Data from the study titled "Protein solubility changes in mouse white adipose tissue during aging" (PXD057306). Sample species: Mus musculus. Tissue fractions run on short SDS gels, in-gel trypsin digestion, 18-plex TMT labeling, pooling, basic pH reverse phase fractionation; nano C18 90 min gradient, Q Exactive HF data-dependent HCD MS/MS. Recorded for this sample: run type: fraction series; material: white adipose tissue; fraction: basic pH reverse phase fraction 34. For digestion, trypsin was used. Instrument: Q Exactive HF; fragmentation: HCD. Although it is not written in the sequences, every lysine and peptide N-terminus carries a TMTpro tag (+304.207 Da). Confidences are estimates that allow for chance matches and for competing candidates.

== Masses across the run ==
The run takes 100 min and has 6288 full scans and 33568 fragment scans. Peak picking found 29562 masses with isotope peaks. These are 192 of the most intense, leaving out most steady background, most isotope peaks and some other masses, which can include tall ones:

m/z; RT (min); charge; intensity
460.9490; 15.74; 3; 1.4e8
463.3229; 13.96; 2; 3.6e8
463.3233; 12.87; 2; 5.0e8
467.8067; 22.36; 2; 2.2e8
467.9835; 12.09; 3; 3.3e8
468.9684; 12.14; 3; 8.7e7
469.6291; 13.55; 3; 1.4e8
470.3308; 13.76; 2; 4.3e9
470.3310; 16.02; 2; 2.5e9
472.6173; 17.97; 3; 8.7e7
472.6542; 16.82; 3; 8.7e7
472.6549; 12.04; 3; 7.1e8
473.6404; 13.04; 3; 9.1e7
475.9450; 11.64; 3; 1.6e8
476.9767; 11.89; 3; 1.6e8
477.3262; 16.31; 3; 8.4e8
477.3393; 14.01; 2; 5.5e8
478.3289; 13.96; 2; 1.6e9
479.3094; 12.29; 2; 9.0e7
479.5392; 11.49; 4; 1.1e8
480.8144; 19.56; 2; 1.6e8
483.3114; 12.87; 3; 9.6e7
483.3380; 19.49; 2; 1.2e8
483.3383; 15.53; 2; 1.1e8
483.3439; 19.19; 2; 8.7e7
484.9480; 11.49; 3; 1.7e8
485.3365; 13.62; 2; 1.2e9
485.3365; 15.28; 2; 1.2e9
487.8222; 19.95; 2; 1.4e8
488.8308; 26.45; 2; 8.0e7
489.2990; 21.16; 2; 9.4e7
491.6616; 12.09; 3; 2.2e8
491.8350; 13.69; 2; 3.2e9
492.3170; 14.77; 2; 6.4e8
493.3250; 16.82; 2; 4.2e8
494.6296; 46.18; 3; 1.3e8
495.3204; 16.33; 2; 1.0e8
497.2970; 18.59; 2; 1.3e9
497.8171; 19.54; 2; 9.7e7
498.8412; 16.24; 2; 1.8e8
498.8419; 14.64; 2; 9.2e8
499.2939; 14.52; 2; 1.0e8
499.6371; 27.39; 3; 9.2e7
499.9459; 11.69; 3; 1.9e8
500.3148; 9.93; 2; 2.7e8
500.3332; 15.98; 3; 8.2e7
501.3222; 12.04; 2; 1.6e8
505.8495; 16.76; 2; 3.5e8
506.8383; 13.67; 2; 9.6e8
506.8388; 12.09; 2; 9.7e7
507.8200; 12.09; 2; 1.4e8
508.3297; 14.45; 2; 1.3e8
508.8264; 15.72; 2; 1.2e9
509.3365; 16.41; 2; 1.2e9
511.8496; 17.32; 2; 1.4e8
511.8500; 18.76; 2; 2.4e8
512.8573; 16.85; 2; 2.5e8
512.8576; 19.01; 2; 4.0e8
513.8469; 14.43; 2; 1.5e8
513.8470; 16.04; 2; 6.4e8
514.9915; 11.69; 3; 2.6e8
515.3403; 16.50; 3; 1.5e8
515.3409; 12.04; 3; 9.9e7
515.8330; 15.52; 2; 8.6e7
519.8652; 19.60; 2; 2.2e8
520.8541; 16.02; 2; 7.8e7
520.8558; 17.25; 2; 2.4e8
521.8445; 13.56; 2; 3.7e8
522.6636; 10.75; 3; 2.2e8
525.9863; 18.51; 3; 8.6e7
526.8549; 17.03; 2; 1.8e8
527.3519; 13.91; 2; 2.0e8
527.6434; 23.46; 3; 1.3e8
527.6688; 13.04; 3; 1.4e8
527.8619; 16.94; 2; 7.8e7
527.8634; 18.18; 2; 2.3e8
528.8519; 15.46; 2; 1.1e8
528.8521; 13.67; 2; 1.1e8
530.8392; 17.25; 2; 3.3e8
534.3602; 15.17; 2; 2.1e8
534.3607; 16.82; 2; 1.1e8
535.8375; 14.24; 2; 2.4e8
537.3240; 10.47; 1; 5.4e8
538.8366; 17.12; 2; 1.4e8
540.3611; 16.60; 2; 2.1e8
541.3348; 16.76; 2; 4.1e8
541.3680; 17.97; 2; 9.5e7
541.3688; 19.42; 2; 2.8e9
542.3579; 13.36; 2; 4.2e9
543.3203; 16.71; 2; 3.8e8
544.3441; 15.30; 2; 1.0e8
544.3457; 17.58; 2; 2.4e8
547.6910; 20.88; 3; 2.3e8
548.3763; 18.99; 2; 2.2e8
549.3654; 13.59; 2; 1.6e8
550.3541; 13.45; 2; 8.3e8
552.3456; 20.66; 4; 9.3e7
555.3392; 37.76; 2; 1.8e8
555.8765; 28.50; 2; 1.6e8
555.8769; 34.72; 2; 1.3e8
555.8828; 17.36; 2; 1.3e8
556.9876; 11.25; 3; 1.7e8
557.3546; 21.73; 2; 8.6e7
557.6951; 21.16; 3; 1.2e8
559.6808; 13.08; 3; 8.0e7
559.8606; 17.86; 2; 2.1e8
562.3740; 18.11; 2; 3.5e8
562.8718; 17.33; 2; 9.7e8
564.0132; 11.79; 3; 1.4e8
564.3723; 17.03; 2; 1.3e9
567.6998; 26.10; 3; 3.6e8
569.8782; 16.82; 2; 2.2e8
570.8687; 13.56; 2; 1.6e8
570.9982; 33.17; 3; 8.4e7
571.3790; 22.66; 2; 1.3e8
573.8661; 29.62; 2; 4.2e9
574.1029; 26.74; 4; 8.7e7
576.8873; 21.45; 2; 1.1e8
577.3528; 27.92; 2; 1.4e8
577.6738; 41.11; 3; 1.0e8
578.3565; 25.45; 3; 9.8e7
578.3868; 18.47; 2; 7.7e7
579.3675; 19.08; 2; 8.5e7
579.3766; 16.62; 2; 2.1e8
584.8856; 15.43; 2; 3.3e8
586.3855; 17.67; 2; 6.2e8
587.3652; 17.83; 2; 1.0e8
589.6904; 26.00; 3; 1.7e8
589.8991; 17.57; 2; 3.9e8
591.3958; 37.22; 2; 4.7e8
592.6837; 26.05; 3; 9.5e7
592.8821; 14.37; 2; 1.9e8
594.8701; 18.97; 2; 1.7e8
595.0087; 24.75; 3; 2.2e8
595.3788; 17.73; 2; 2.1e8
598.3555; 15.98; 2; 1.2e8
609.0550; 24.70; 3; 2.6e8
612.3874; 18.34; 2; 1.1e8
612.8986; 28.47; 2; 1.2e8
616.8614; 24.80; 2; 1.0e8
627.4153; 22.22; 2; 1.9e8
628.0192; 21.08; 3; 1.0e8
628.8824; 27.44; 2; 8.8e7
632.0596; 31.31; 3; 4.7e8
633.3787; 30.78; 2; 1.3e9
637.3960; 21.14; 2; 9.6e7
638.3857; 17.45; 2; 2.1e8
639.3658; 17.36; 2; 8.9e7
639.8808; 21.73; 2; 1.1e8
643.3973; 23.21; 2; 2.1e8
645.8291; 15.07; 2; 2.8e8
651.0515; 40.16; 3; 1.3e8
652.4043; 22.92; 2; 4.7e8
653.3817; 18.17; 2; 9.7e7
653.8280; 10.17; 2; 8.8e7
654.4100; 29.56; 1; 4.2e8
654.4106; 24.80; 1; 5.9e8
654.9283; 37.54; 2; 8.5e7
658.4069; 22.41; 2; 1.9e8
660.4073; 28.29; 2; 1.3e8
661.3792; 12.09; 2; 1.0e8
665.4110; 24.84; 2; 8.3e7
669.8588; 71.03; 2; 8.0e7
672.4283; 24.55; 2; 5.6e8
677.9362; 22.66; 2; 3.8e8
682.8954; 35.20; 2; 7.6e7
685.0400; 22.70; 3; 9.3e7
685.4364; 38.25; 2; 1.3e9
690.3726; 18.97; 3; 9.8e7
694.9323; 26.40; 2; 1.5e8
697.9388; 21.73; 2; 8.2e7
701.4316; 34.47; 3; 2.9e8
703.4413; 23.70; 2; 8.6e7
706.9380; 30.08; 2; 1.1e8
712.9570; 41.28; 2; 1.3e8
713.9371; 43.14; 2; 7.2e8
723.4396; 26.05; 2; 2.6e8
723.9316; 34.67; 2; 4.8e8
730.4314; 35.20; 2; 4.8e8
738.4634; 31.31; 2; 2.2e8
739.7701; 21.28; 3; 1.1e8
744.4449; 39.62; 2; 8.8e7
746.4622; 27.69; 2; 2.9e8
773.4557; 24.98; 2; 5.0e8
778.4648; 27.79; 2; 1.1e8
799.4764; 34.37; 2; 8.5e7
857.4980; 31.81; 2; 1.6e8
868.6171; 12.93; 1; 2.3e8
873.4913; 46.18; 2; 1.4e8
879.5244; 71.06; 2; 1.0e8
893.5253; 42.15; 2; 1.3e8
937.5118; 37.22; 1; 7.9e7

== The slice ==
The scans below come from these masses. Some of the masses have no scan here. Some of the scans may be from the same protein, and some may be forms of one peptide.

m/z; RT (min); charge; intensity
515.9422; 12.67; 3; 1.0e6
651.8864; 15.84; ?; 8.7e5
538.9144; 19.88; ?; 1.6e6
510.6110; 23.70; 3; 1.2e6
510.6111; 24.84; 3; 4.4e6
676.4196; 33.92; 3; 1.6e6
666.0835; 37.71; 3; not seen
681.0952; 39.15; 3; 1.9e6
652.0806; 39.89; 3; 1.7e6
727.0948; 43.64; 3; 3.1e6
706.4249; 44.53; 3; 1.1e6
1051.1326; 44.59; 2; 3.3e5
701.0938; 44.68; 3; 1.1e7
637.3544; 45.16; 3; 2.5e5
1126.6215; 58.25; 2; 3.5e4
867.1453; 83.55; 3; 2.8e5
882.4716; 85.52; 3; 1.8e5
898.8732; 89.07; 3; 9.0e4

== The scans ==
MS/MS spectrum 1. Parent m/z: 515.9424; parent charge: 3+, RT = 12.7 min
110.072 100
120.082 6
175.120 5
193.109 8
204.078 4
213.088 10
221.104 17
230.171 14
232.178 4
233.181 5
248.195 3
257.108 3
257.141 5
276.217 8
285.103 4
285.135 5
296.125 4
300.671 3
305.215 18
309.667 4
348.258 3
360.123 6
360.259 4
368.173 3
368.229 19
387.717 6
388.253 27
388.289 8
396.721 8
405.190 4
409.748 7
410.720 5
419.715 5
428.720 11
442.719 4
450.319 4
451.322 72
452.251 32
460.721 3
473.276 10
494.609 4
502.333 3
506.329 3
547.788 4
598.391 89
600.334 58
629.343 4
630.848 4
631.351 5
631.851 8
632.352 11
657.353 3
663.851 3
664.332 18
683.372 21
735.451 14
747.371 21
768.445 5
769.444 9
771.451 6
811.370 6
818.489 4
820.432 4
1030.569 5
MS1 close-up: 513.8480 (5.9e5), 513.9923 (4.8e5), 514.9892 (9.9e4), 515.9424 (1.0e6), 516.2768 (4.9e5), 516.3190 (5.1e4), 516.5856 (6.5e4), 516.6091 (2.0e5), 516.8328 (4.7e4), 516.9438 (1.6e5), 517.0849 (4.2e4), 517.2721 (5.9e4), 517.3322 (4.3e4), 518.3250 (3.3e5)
Fragment ions: 451.322 = y1, 598.391 = y2, 735.451 = y3, 368.229 = y3++, 547.788 = y6++, 452.251 = b1, 664.332 = b3, 811.370 = b4, 818.489 = y4-CH4SO, 1030.569 = y6-CH4SO, 600.334 = b3-CH4SO, 747.371 = b4-CH4SO, 494.609 = precursor-CH4SO+++, 213.088 = int. PD, 257.108 = int. M(ox)H-CO, 257.141 = int. HF-CO, 285.103 = int. M(ox)H, 285.135 = int. HF, 360.123 = int. PDM(ox), 110.072 = immonium H, 120.082 = immonium F, 305.215 = whole tag
Hits:
#1 M(ox)PDM(ox)HFK: 98%

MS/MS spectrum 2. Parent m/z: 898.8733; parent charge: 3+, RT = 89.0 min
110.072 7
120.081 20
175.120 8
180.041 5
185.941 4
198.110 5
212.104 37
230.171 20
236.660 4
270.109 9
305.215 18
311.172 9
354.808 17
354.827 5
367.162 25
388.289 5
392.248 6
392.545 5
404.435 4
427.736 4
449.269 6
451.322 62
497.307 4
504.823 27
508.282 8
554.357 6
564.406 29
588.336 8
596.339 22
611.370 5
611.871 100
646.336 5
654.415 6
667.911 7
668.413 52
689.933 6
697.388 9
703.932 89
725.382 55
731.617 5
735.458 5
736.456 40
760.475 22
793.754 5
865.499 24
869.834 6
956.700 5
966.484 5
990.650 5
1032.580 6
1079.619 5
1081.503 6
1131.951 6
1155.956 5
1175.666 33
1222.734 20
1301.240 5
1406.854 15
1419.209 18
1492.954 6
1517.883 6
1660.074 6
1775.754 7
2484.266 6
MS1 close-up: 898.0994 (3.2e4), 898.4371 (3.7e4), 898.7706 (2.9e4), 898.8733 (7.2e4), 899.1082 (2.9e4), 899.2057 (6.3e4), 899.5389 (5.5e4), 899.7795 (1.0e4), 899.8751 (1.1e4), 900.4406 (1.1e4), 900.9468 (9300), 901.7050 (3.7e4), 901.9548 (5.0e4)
Fragment ions: 451.322 = y1, 564.406 = y2, 736.456 = y4, 865.499 = y5, 1175.666 = y8, 588.336 = y8++, 504.823 = b4++, 554.357 = b5++, 1222.734 = b6, 611.871 = b6++, 668.413 = b7++, 1406.854 = b8, 703.932 = b8++, 760.475 = b9++, 212.104 = int. PN, 311.172 = int. PNV, 305.215 = whole tag
Hits:
#1 VKGDVDLALPNVEGDLK: 99%

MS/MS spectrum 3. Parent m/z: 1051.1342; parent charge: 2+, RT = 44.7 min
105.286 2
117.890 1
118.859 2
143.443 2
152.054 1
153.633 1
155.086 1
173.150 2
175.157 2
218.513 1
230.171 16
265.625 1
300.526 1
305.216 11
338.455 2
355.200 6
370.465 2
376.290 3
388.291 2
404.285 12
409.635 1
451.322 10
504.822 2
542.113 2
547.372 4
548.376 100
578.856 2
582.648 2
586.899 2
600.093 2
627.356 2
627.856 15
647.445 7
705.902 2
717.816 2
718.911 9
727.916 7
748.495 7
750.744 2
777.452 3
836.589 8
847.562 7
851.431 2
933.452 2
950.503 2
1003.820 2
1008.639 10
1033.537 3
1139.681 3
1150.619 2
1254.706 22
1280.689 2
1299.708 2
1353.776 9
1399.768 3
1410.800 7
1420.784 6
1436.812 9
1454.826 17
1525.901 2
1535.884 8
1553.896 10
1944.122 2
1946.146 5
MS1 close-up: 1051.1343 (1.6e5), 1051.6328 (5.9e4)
Fragment ions: 451.322 = y1, 548.376 = y2, 647.445 = y3, 748.495 = y4, 847.562 = y5, 404.285 = b1, 836.589 = b2, 1008.639 = b4, 1139.681 = b5, 1254.706 = b6, 627.856 = b6++, 1353.776 = b7, 1454.826 = b8, 727.916 = b8++, 1553.896 = b9, 777.452 = b9++, 1436.812 = b8-H2O, 718.911 = b8-H2O++, 1535.884 = b9-H2O, 376.290 = a1, 1525.901 = a9, 305.216 = whole tag
Hits:
#1 VKGDMDVTVPK: 99%

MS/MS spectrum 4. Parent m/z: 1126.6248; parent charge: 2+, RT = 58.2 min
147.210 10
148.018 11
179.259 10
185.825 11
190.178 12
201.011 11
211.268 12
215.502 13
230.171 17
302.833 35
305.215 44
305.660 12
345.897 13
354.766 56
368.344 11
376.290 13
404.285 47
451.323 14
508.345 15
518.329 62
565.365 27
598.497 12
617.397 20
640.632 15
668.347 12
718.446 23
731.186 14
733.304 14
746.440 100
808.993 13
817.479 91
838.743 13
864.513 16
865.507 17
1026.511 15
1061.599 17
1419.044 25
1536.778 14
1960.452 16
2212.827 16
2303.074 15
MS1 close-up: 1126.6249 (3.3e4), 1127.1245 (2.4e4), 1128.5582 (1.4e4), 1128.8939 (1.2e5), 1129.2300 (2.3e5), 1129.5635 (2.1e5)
Fragment ions: 451.323 = y1, 508.345 = y2, 565.365 = y3, 864.513 = y6, 404.285 = b1, 518.329 = b2, 617.397 = b3, 746.440 = b4, 817.479 = b5, 718.446 = y5-NH3, 1061.599 = y8-CH4SO, 376.290 = a1, 305.215 = whole tag
Hits:
#1 VNVEAPNVNM(ox)EGLGGK: 99%

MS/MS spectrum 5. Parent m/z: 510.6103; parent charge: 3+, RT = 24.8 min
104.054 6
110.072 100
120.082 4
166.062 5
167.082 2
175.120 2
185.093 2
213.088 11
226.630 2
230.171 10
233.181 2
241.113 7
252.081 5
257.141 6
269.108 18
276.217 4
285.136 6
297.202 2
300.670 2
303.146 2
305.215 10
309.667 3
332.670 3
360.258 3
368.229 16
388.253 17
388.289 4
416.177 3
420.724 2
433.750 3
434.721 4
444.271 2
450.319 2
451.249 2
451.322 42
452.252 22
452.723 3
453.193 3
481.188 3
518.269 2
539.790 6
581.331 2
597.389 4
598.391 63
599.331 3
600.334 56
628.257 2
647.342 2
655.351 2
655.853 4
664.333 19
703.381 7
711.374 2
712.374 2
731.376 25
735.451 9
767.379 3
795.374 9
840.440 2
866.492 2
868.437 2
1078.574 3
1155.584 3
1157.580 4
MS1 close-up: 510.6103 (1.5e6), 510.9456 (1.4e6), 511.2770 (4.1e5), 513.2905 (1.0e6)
Relative to scan 1, the neutral mass is about 16.00 Da lighter. Shared peaks include scan 1's b1, b3, y1, y2, y3 and y3++. Shifted by that mass, divided by the ion's charge: scan 1's b4 to 795.374, y6++ to 539.790.
Fragment ions: 451.322 = y1, 598.391 = y2, 735.451 = y3, 368.229 = y3++, 866.492 = y4, 433.750 = y4++, 1078.574 = y6, 539.790 = y6++, 452.252 = b1, 664.333 = b3, 795.374 = b4, 600.334 = b3-CH4SO, 731.376 = b4-CH4SO, 868.437 = b5-CH4SO, 767.379 = a4, 185.093 = int. PD-CO, 213.088 = int. PD, 241.113 = int. MH-CO, 257.141 = int. HF-CO, 269.108 = int. MH, 285.136 = int. HF, 416.177 = int. MHF, 481.188 = int. PDMH, 628.257 = int. PDMHF, 104.054 = immonium M, 110.072 = immonium H, 120.082 = immonium F, 305.215 = whole tag
Hits:
#1 M(ox)PDMHFK: 99%

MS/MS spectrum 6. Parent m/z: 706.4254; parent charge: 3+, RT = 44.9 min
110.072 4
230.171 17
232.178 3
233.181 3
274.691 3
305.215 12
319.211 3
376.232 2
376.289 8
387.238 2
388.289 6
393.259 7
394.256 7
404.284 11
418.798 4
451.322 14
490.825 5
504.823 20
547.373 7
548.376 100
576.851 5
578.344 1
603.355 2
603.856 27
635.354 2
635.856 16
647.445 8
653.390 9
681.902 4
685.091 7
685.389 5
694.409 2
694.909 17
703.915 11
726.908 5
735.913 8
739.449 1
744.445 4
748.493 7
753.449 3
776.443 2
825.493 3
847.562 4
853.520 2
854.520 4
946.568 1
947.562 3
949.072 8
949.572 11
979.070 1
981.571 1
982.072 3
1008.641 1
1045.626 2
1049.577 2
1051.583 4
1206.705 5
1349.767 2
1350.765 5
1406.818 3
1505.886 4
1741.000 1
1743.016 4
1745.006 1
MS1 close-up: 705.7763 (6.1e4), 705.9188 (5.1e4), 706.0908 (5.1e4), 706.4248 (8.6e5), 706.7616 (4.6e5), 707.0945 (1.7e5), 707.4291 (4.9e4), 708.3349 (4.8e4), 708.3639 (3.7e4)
Against scan 3, the neutral mass is about 16.00 Da heavier. Shared peaks include that scan's b1, b4, y1, y2, y3, y4 and y5. Moved by the same mass, divided by the ion's charge: that scan's b6++ to 635.856, b8++ to 735.913.
Fragment ions: 451.322 = y1, 548.376 = y2, 274.691 = y2++, 647.445 = y3, 748.493 = y4, 847.562 = y5, 404.284 = b1, 418.798 = b2++, 1008.641 = b4, 504.823 = b4++, 578.344 = b5++, 635.856 = b6++, 685.389 = b7++, 735.913 = b8++, 1045.626 = y7-CH4SO, 1206.705 = b6-CH4SO, 1406.818 = b8-CH4SO, 726.908 = b8-H2O++, 1505.886 = b9-CH4SO, 776.443 = b9-H2O++, 376.289 = a1, 685.091 = precursor-CH4SO+++, 305.215 = whole tag
Hits:
#1 VKGDM(ox)DVTVPK: 99%

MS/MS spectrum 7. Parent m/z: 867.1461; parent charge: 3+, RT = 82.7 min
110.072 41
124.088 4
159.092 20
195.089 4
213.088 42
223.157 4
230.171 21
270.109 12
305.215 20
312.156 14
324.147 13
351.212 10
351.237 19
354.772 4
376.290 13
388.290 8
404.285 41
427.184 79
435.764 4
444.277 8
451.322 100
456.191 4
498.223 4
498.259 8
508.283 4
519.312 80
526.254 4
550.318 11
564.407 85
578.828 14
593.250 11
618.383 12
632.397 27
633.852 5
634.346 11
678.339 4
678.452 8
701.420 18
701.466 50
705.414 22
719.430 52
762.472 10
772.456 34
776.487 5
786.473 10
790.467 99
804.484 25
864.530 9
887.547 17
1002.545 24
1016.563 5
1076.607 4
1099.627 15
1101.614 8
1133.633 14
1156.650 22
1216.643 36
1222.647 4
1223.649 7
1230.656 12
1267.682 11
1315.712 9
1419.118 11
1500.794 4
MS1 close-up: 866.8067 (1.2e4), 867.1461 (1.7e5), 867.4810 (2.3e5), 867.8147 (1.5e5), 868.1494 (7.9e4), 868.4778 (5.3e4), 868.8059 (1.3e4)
Fragment ions: 451.322 = y1, 564.407 = y2, 701.466 = y3, 351.237 = y3++, 887.547 = y4, 444.277 = y4++, 1099.627 = y6, 550.318 = y6++, 1156.650 = y7, 578.828 = y7++, 404.285 = b1, 519.312 = b2, 632.397 = b3, 719.430 = b4, 790.467 = b5, 1002.545 = b7, 1101.614 = b8, 1216.643 = b9, 1315.712 = b10, 1500.794 = b12, 435.764 = y4-NH3++, 1267.682 = y8-NH3, 633.852 = y8-H2O++, 634.346 = y8-NH3++, 701.420 = b4-H2O, 772.456 = b5-H2O, 376.290 = a1, 762.472 = a5, 213.088 = int. PD, 270.109 = int. GPD, 312.156 = int. PDV, 324.147 = int. WH, 427.184 = int. PDVD, 456.191 = int. GPDW, 526.254 = int. PDVDV, 110.072 = immonium H, 159.092 = immonium W, 305.215 = whole tag
Hits:
#1 VDISAPDVDVQGPDWHLK: 99%

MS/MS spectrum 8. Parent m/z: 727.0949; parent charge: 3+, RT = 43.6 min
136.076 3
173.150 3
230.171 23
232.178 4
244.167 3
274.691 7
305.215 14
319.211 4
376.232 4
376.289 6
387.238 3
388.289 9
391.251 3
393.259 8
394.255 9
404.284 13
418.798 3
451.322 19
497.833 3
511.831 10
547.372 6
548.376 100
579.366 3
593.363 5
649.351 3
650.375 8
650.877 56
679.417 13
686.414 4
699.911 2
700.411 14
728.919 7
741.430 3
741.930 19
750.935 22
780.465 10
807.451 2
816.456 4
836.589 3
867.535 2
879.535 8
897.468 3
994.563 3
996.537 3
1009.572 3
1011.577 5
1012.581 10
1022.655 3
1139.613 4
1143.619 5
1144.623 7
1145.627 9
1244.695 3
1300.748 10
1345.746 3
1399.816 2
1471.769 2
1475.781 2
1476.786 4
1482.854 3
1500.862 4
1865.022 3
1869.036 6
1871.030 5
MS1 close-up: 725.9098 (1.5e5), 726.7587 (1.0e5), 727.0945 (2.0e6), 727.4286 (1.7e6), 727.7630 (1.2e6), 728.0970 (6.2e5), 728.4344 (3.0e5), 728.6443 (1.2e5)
Fragment ions: 451.322 = y1, 548.376 = y2, 274.691 = y2++, 679.417 = y3, 780.465 = y4, 879.535 = y5, 994.563 = y6, 404.284 = b1, 836.589 = b2, 418.798 = b2++, 1022.655 = b4, 511.831 = b4++, 593.363 = b5++, 1300.748 = b6, 650.877 = b6++, 1399.816 = b7, 700.411 = b7++, 1500.862 = b8, 750.935 = b8++, 816.456 = b9++, 1139.613 = y7-H2O, 1482.854 = b8-H2O, 741.930 = b8-H2O++, 807.451 = b9-H2O++, 376.289 = a1, 136.076 = immonium Y, 305.215 = whole tag
Hits:
#1 VKGEYDVTMPK: 99%

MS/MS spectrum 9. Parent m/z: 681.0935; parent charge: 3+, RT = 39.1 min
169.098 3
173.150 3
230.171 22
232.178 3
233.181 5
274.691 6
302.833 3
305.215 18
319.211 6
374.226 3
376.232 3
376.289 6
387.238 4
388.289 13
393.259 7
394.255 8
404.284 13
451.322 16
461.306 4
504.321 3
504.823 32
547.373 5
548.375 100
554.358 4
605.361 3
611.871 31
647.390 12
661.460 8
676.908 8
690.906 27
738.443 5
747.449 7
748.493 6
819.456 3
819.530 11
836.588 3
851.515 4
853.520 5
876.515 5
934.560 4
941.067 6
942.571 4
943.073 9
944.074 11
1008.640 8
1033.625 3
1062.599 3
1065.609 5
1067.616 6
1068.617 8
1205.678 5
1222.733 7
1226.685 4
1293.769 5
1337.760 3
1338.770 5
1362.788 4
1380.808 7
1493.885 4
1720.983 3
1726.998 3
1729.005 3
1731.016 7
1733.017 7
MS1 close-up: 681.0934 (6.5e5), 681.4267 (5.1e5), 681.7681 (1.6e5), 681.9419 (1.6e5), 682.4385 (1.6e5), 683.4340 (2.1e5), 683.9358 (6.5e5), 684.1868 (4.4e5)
Fragment ions: 451.322 = y1, 548.375 = y2, 274.691 = y2++, 661.460 = y3, 748.493 = y4, 819.530 = y5, 934.560 = y6, 1033.625 = y7, 1205.678 = y9, 404.284 = b1, 836.588 = b2, 1008.640 = b4, 504.823 = b4++, 554.358 = b5++, 1222.733 = b6, 611.871 = b6++, 1293.769 = b7, 647.390 = b7++, 1380.808 = b8, 690.906 = b8++, 1493.885 = b9, 747.449 = b9++, 1362.788 = b8-H2O, 738.443 = b9-H2O++, 376.289 = a1, 605.361 = int. KGD, 305.215 = whole tag
Hits:
#1 VKGDVDASLPK: 99%

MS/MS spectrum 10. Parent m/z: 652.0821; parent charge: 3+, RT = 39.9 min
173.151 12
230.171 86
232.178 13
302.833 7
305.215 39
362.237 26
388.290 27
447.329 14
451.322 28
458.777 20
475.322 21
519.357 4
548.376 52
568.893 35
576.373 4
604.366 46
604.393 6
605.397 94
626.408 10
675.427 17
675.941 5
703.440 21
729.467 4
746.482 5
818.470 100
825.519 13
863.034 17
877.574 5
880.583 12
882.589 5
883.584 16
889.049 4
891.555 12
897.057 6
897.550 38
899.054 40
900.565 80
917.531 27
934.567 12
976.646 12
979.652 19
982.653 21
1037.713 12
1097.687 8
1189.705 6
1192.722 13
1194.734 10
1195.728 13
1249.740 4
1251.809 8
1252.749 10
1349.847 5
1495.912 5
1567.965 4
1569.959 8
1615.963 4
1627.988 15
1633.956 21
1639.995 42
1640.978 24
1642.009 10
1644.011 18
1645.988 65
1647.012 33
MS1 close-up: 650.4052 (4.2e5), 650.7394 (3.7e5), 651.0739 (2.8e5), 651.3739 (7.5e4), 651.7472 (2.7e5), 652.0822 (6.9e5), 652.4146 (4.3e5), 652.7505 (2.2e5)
Fragment ions: 451.322 = y1, 548.376 = y2, 605.397 = y3, 1037.713 = y4, 519.357 = y4++, 568.893 = y5++, 1251.809 = y6, 626.408 = y6++, 675.941 = y7++, 362.237 = b1, 475.322 = b2, 604.366 = b3, 703.440 = b4, 818.470 = b5, 917.531 = b6, 1349.847 = b7, 675.427 = b7++, 447.329 = a2, 576.373 = a3, 746.482 = int. VDVK, 305.215 = whole tag
Hits:
#1 GLEVDVKGPK: 99%

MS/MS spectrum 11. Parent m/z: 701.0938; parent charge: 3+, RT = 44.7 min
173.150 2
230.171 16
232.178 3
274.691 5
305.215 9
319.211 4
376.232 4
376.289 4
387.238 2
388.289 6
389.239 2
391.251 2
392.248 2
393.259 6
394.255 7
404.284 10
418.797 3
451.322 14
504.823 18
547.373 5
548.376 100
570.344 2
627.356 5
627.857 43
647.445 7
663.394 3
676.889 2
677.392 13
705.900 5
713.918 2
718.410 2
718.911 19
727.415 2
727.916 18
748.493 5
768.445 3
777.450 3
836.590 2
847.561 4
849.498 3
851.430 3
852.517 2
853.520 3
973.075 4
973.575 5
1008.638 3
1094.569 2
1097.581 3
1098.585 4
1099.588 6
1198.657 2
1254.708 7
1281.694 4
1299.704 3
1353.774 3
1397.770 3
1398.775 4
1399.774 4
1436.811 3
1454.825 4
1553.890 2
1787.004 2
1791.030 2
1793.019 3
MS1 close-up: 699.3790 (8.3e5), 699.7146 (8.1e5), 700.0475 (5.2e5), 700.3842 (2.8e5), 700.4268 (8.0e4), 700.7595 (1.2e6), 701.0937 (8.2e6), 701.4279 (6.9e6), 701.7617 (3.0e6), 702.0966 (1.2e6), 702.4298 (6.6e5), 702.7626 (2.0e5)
The same neutral mass as scan 3, at another charge and at about the same time. The peaks in common include scan 3's b8++, b9, b9++, y1, y2, y3, y4 and y5.
Fragment ions: 451.322 = y1, 548.376 = y2, 274.691 = y2++, 647.445 = y3, 748.493 = y4, 847.561 = y5, 849.498 = y10++, 404.284 = b1, 836.590 = b2, 418.797 = b2++, 1008.638 = b4, 504.823 = b4++, 570.344 = b5++, 1254.708 = b6, 627.857 = b6++, 1353.774 = b7, 677.392 = b7++, 1454.825 = b8, 727.916 = b8++, 1553.890 = b9, 777.450 = b9++, 1436.811 = b8-H2O, 718.911 = b8-H2O++, 768.445 = b9-H2O++, 376.289 = a1, 305.215 = whole tag
Hits:
#1 VKGDMDVTVPK: 99%

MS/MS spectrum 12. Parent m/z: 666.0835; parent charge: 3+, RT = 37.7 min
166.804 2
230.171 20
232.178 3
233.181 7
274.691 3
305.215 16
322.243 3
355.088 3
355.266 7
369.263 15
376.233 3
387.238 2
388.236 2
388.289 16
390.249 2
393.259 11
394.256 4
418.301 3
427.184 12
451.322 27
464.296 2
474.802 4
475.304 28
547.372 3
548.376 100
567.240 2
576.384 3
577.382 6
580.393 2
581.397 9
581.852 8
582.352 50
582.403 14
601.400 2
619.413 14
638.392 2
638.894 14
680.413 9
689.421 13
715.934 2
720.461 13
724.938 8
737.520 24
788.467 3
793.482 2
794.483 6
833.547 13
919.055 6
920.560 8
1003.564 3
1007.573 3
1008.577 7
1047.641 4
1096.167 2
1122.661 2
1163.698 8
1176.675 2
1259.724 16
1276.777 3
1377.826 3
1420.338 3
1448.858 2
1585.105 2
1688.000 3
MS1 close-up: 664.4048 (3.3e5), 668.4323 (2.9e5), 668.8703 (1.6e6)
Fragment ions: 451.322 = y1, 548.376 = y2, 274.691 = y2++, 619.413 = y3, 720.461 = y4, 833.547 = y5, 1047.641 = y7, 1259.724 = y9, 737.520 = b1, 369.263 = b1++, 475.304 = b3++, 1163.698 = b5, 582.352 = b5++, 1276.777 = b6, 638.894 = b6++, 1377.826 = b7, 689.421 = b7++, 1448.858 = b8, 724.938 = b8++, 601.400 = y3-H2O, 680.413 = b7-H2O++, 715.934 = b8-H2O++, 427.184 = int. PDVD, 305.215 = whole tag
Hits:
#1 KPDVDITAPK: 99%

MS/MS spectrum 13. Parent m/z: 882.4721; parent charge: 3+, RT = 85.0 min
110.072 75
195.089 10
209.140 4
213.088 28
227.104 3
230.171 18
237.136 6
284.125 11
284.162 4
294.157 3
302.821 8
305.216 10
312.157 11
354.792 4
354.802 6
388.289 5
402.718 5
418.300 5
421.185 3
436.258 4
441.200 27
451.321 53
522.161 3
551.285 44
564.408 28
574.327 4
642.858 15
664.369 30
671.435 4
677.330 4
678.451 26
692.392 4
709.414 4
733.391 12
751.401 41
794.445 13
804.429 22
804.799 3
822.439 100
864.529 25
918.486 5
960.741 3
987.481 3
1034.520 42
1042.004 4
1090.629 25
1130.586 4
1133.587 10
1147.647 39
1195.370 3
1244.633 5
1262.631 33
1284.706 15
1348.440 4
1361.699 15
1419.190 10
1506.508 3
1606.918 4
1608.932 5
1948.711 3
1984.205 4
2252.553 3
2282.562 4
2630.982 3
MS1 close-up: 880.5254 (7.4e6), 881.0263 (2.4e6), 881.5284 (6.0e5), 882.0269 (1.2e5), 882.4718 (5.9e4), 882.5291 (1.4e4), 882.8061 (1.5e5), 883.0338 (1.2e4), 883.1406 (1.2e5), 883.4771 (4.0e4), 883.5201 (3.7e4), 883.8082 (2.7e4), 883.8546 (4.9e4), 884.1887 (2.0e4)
Fragment ions: 451.321 = y1, 564.408 = y2, 678.451 = y3, 864.529 = y4, 1090.629 = y6, 1147.647 = y7, 574.327 = y7++, 1284.706 = y8, 642.858 = y8++, 692.392 = y9++, 436.258 = b1, 551.285 = b2, 664.369 = b3, 751.401 = b4, 822.439 = b5, 1034.520 = b7, 1133.587 = b8, 1262.631 = b9, 1361.699 = b10, 733.391 = b4-H2O, 804.429 = b5-H2O, 794.445 = a5, 195.089 = int. HG, 209.140 = int. VH-CO, 213.088 = int. PD, 227.104 = int. PE, 237.136 = int. VH, 284.125 = int. APD, 294.157 = int. VHG, 312.157 = int. PDV, 421.185 = int. HGPE, 441.200 = int. PDVE, 677.330 = int. PDVEVH, 110.072 = immonium H, 305.216 = whole tag
Hits:
#1 MDISAPDVEVHGPEWNLK: 99%

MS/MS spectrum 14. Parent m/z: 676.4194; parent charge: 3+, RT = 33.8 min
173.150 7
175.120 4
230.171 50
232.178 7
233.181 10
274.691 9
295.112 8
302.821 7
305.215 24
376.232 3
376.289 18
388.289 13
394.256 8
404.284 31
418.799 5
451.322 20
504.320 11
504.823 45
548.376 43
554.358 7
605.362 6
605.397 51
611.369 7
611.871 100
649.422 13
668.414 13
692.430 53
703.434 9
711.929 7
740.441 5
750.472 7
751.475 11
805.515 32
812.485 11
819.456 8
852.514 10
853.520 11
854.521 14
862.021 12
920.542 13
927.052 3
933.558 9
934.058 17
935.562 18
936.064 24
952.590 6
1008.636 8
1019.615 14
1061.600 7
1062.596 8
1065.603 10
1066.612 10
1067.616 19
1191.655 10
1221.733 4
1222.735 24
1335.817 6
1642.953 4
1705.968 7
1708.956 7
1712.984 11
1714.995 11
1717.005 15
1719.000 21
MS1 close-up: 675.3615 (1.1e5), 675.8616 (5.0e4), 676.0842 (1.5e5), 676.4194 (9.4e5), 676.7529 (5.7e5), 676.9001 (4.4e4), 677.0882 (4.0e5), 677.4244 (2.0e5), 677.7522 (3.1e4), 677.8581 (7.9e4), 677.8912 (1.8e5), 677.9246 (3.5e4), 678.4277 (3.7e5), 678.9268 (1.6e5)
Fragment ions: 451.322 = y1, 548.376 = y2, 274.691 = y2++, 605.397 = y3, 692.430 = y4, 805.515 = y5, 920.542 = y6, 1019.615 = y7, 1191.655 = y9, 812.485 = y10++, 404.284 = b1, 418.799 = b2++, 1008.636 = b4, 504.823 = b4++, 554.358 = b5++, 1222.735 = b6, 611.871 = b6++, 1335.817 = b7, 668.414 = b7++, 711.929 = b8++, 740.441 = b9++, 394.256 = y5-H2O++, 376.289 = a1, 605.362 = int. KGD, 305.215 = whole tag
Hits:
#1 VKGDVDISGPK: 99%

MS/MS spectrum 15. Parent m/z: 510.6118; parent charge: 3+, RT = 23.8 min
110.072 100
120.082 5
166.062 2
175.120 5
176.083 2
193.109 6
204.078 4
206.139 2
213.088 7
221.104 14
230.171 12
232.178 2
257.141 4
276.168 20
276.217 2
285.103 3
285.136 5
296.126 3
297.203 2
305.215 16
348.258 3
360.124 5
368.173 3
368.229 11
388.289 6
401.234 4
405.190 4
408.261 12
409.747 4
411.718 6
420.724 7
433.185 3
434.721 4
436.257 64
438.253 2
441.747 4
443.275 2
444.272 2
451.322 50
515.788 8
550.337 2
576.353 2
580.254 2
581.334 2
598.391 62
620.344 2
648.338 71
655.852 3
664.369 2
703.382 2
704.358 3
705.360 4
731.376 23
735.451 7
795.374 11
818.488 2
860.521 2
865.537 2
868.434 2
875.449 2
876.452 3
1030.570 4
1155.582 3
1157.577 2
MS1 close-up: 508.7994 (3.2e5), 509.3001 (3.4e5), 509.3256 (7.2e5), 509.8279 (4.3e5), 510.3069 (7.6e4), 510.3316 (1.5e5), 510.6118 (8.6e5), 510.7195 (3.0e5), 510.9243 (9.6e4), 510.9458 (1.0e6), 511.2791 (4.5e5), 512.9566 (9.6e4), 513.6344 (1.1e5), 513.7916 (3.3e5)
The same precursor as scan 5. A modification may sit on another residue here, which would move the fragments between the two sites. Recurring here: that scan's b4, y1, y2, y3 and y3++.
Fragment ions: 451.322 = y1, 598.391 = y2, 735.451 = y3, 368.229 = y3++, 441.747 = y4++, 436.257 = b1, 648.338 = b3, 795.374 = b4, 818.488 = y4-CH4SO, 409.747 = y4-CH4SO++, 1030.570 = y6-CH4SO, 731.376 = b4-CH4SO, 868.434 = b5-CH4SO, 408.261 = a1, 620.344 = a3, 213.088 = int. PD, 257.141 = int. HF-CO, 285.103 = int. M(ox)H, 285.136 = int. HF, 360.124 = int. PDM(ox), 110.072 = immonium H, 120.082 = immonium F, 305.215 = whole tag
Hits:
#1 MPDM(ox)HFK: 98%

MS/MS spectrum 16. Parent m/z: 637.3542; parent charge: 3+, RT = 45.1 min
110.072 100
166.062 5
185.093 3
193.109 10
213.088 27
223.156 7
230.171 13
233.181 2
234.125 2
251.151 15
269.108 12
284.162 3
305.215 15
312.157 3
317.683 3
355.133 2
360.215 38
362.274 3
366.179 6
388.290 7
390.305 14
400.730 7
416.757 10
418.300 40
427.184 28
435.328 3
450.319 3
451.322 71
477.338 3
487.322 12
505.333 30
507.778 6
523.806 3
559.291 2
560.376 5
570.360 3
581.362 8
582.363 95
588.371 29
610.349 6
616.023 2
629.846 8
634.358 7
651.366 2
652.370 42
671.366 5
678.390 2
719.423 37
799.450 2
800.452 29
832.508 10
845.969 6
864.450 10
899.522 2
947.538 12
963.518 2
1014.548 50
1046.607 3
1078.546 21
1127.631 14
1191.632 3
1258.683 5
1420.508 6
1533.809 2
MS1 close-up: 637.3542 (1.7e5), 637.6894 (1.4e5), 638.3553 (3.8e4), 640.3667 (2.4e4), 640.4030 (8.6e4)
Fragment ions: 451.322 = y1, 582.363 = y2, 719.423 = y3, 360.215 = y3++, 832.508 = y4, 416.757 = y4++, 947.538 = y5, 1046.607 = y6, 523.806 = y6++, 1258.683 = y8, 629.846 = y8++, 418.300 = b1, 505.333 = b2, 652.370 = b3, 864.450 = b5, 963.518 = b6, 1078.546 = b7, 1191.632 = b8, 487.322 = b2-H2O, 588.371 = b3-CH4SO, 634.358 = b3-H2O, 800.452 = b5-CH4SO, 899.522 = b6-CH4SO, 1014.548 = b7-CH4SO, 1127.631 = b8-CH4SO, 390.305 = a1, 477.338 = a2, 616.023 = precursor-CH4SO+++, 185.093 = int. PD-CO, 213.088 = int. PD, 223.156 = int. LH-CO, 251.151 = int. LH, 269.108 = int. HM, 312.157 = int. PDV, 366.179 = int. DLH, 427.184 = int. PDVD, 110.072 = immonium H, 305.215 = whole tag
Hits:
#1 ISM(ox)PDVDLHMK: 99%

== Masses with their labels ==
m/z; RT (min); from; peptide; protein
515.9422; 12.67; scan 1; M(ox)PDM(ox)HFK; Ahnak
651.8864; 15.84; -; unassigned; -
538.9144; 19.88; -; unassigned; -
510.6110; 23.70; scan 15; MPDM(ox)HFK; Ahnak
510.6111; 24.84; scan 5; M(ox)PDMHFK; Ahnak
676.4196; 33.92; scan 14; VKGDVDISGPK; Ahnak
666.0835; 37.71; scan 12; KPDVDITAPK; Ahnak
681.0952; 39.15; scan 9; VKGDVDASLPK; Ahnak
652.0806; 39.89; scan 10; GLEVDVKGPK; Ahnak
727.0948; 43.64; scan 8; VKGEYDVTMPK; Ahnak
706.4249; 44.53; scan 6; VKGDM(ox)DVTVPK; Ahnak
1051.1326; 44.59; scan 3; VKGDMDVTVPK; Ahnak
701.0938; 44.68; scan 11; VKGDMDVTVPK; Ahnak
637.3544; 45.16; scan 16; ISM(ox)PDVDLHMK; Ahnak
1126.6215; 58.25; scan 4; VNVEAPNVNM(ox)EGLGGK; Ahnak
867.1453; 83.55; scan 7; VDISAPDVDVQGPDWHLK; Ahnak
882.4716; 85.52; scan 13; MDISAPDVEVHGPEWNLK; Ahnak
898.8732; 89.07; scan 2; VKGDVDLALPNVEGDLK; Ahnak

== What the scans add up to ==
- Scans 1, 2, 3, 4, 5, 6, 7, 8, 9, 10, 11, 12, 13, 14, 15 and 16: 12 peptides of AHNAK nucleoprotein (Ahnak, E9Q616). These scans cover residues 606-633, 665-680, 945-955, 959-969, 1184-1190, 1208-1218, 1235-1252, 3035-3045, 3103-3112, 4177-4187 and 4251-4267 of its 5656 residues.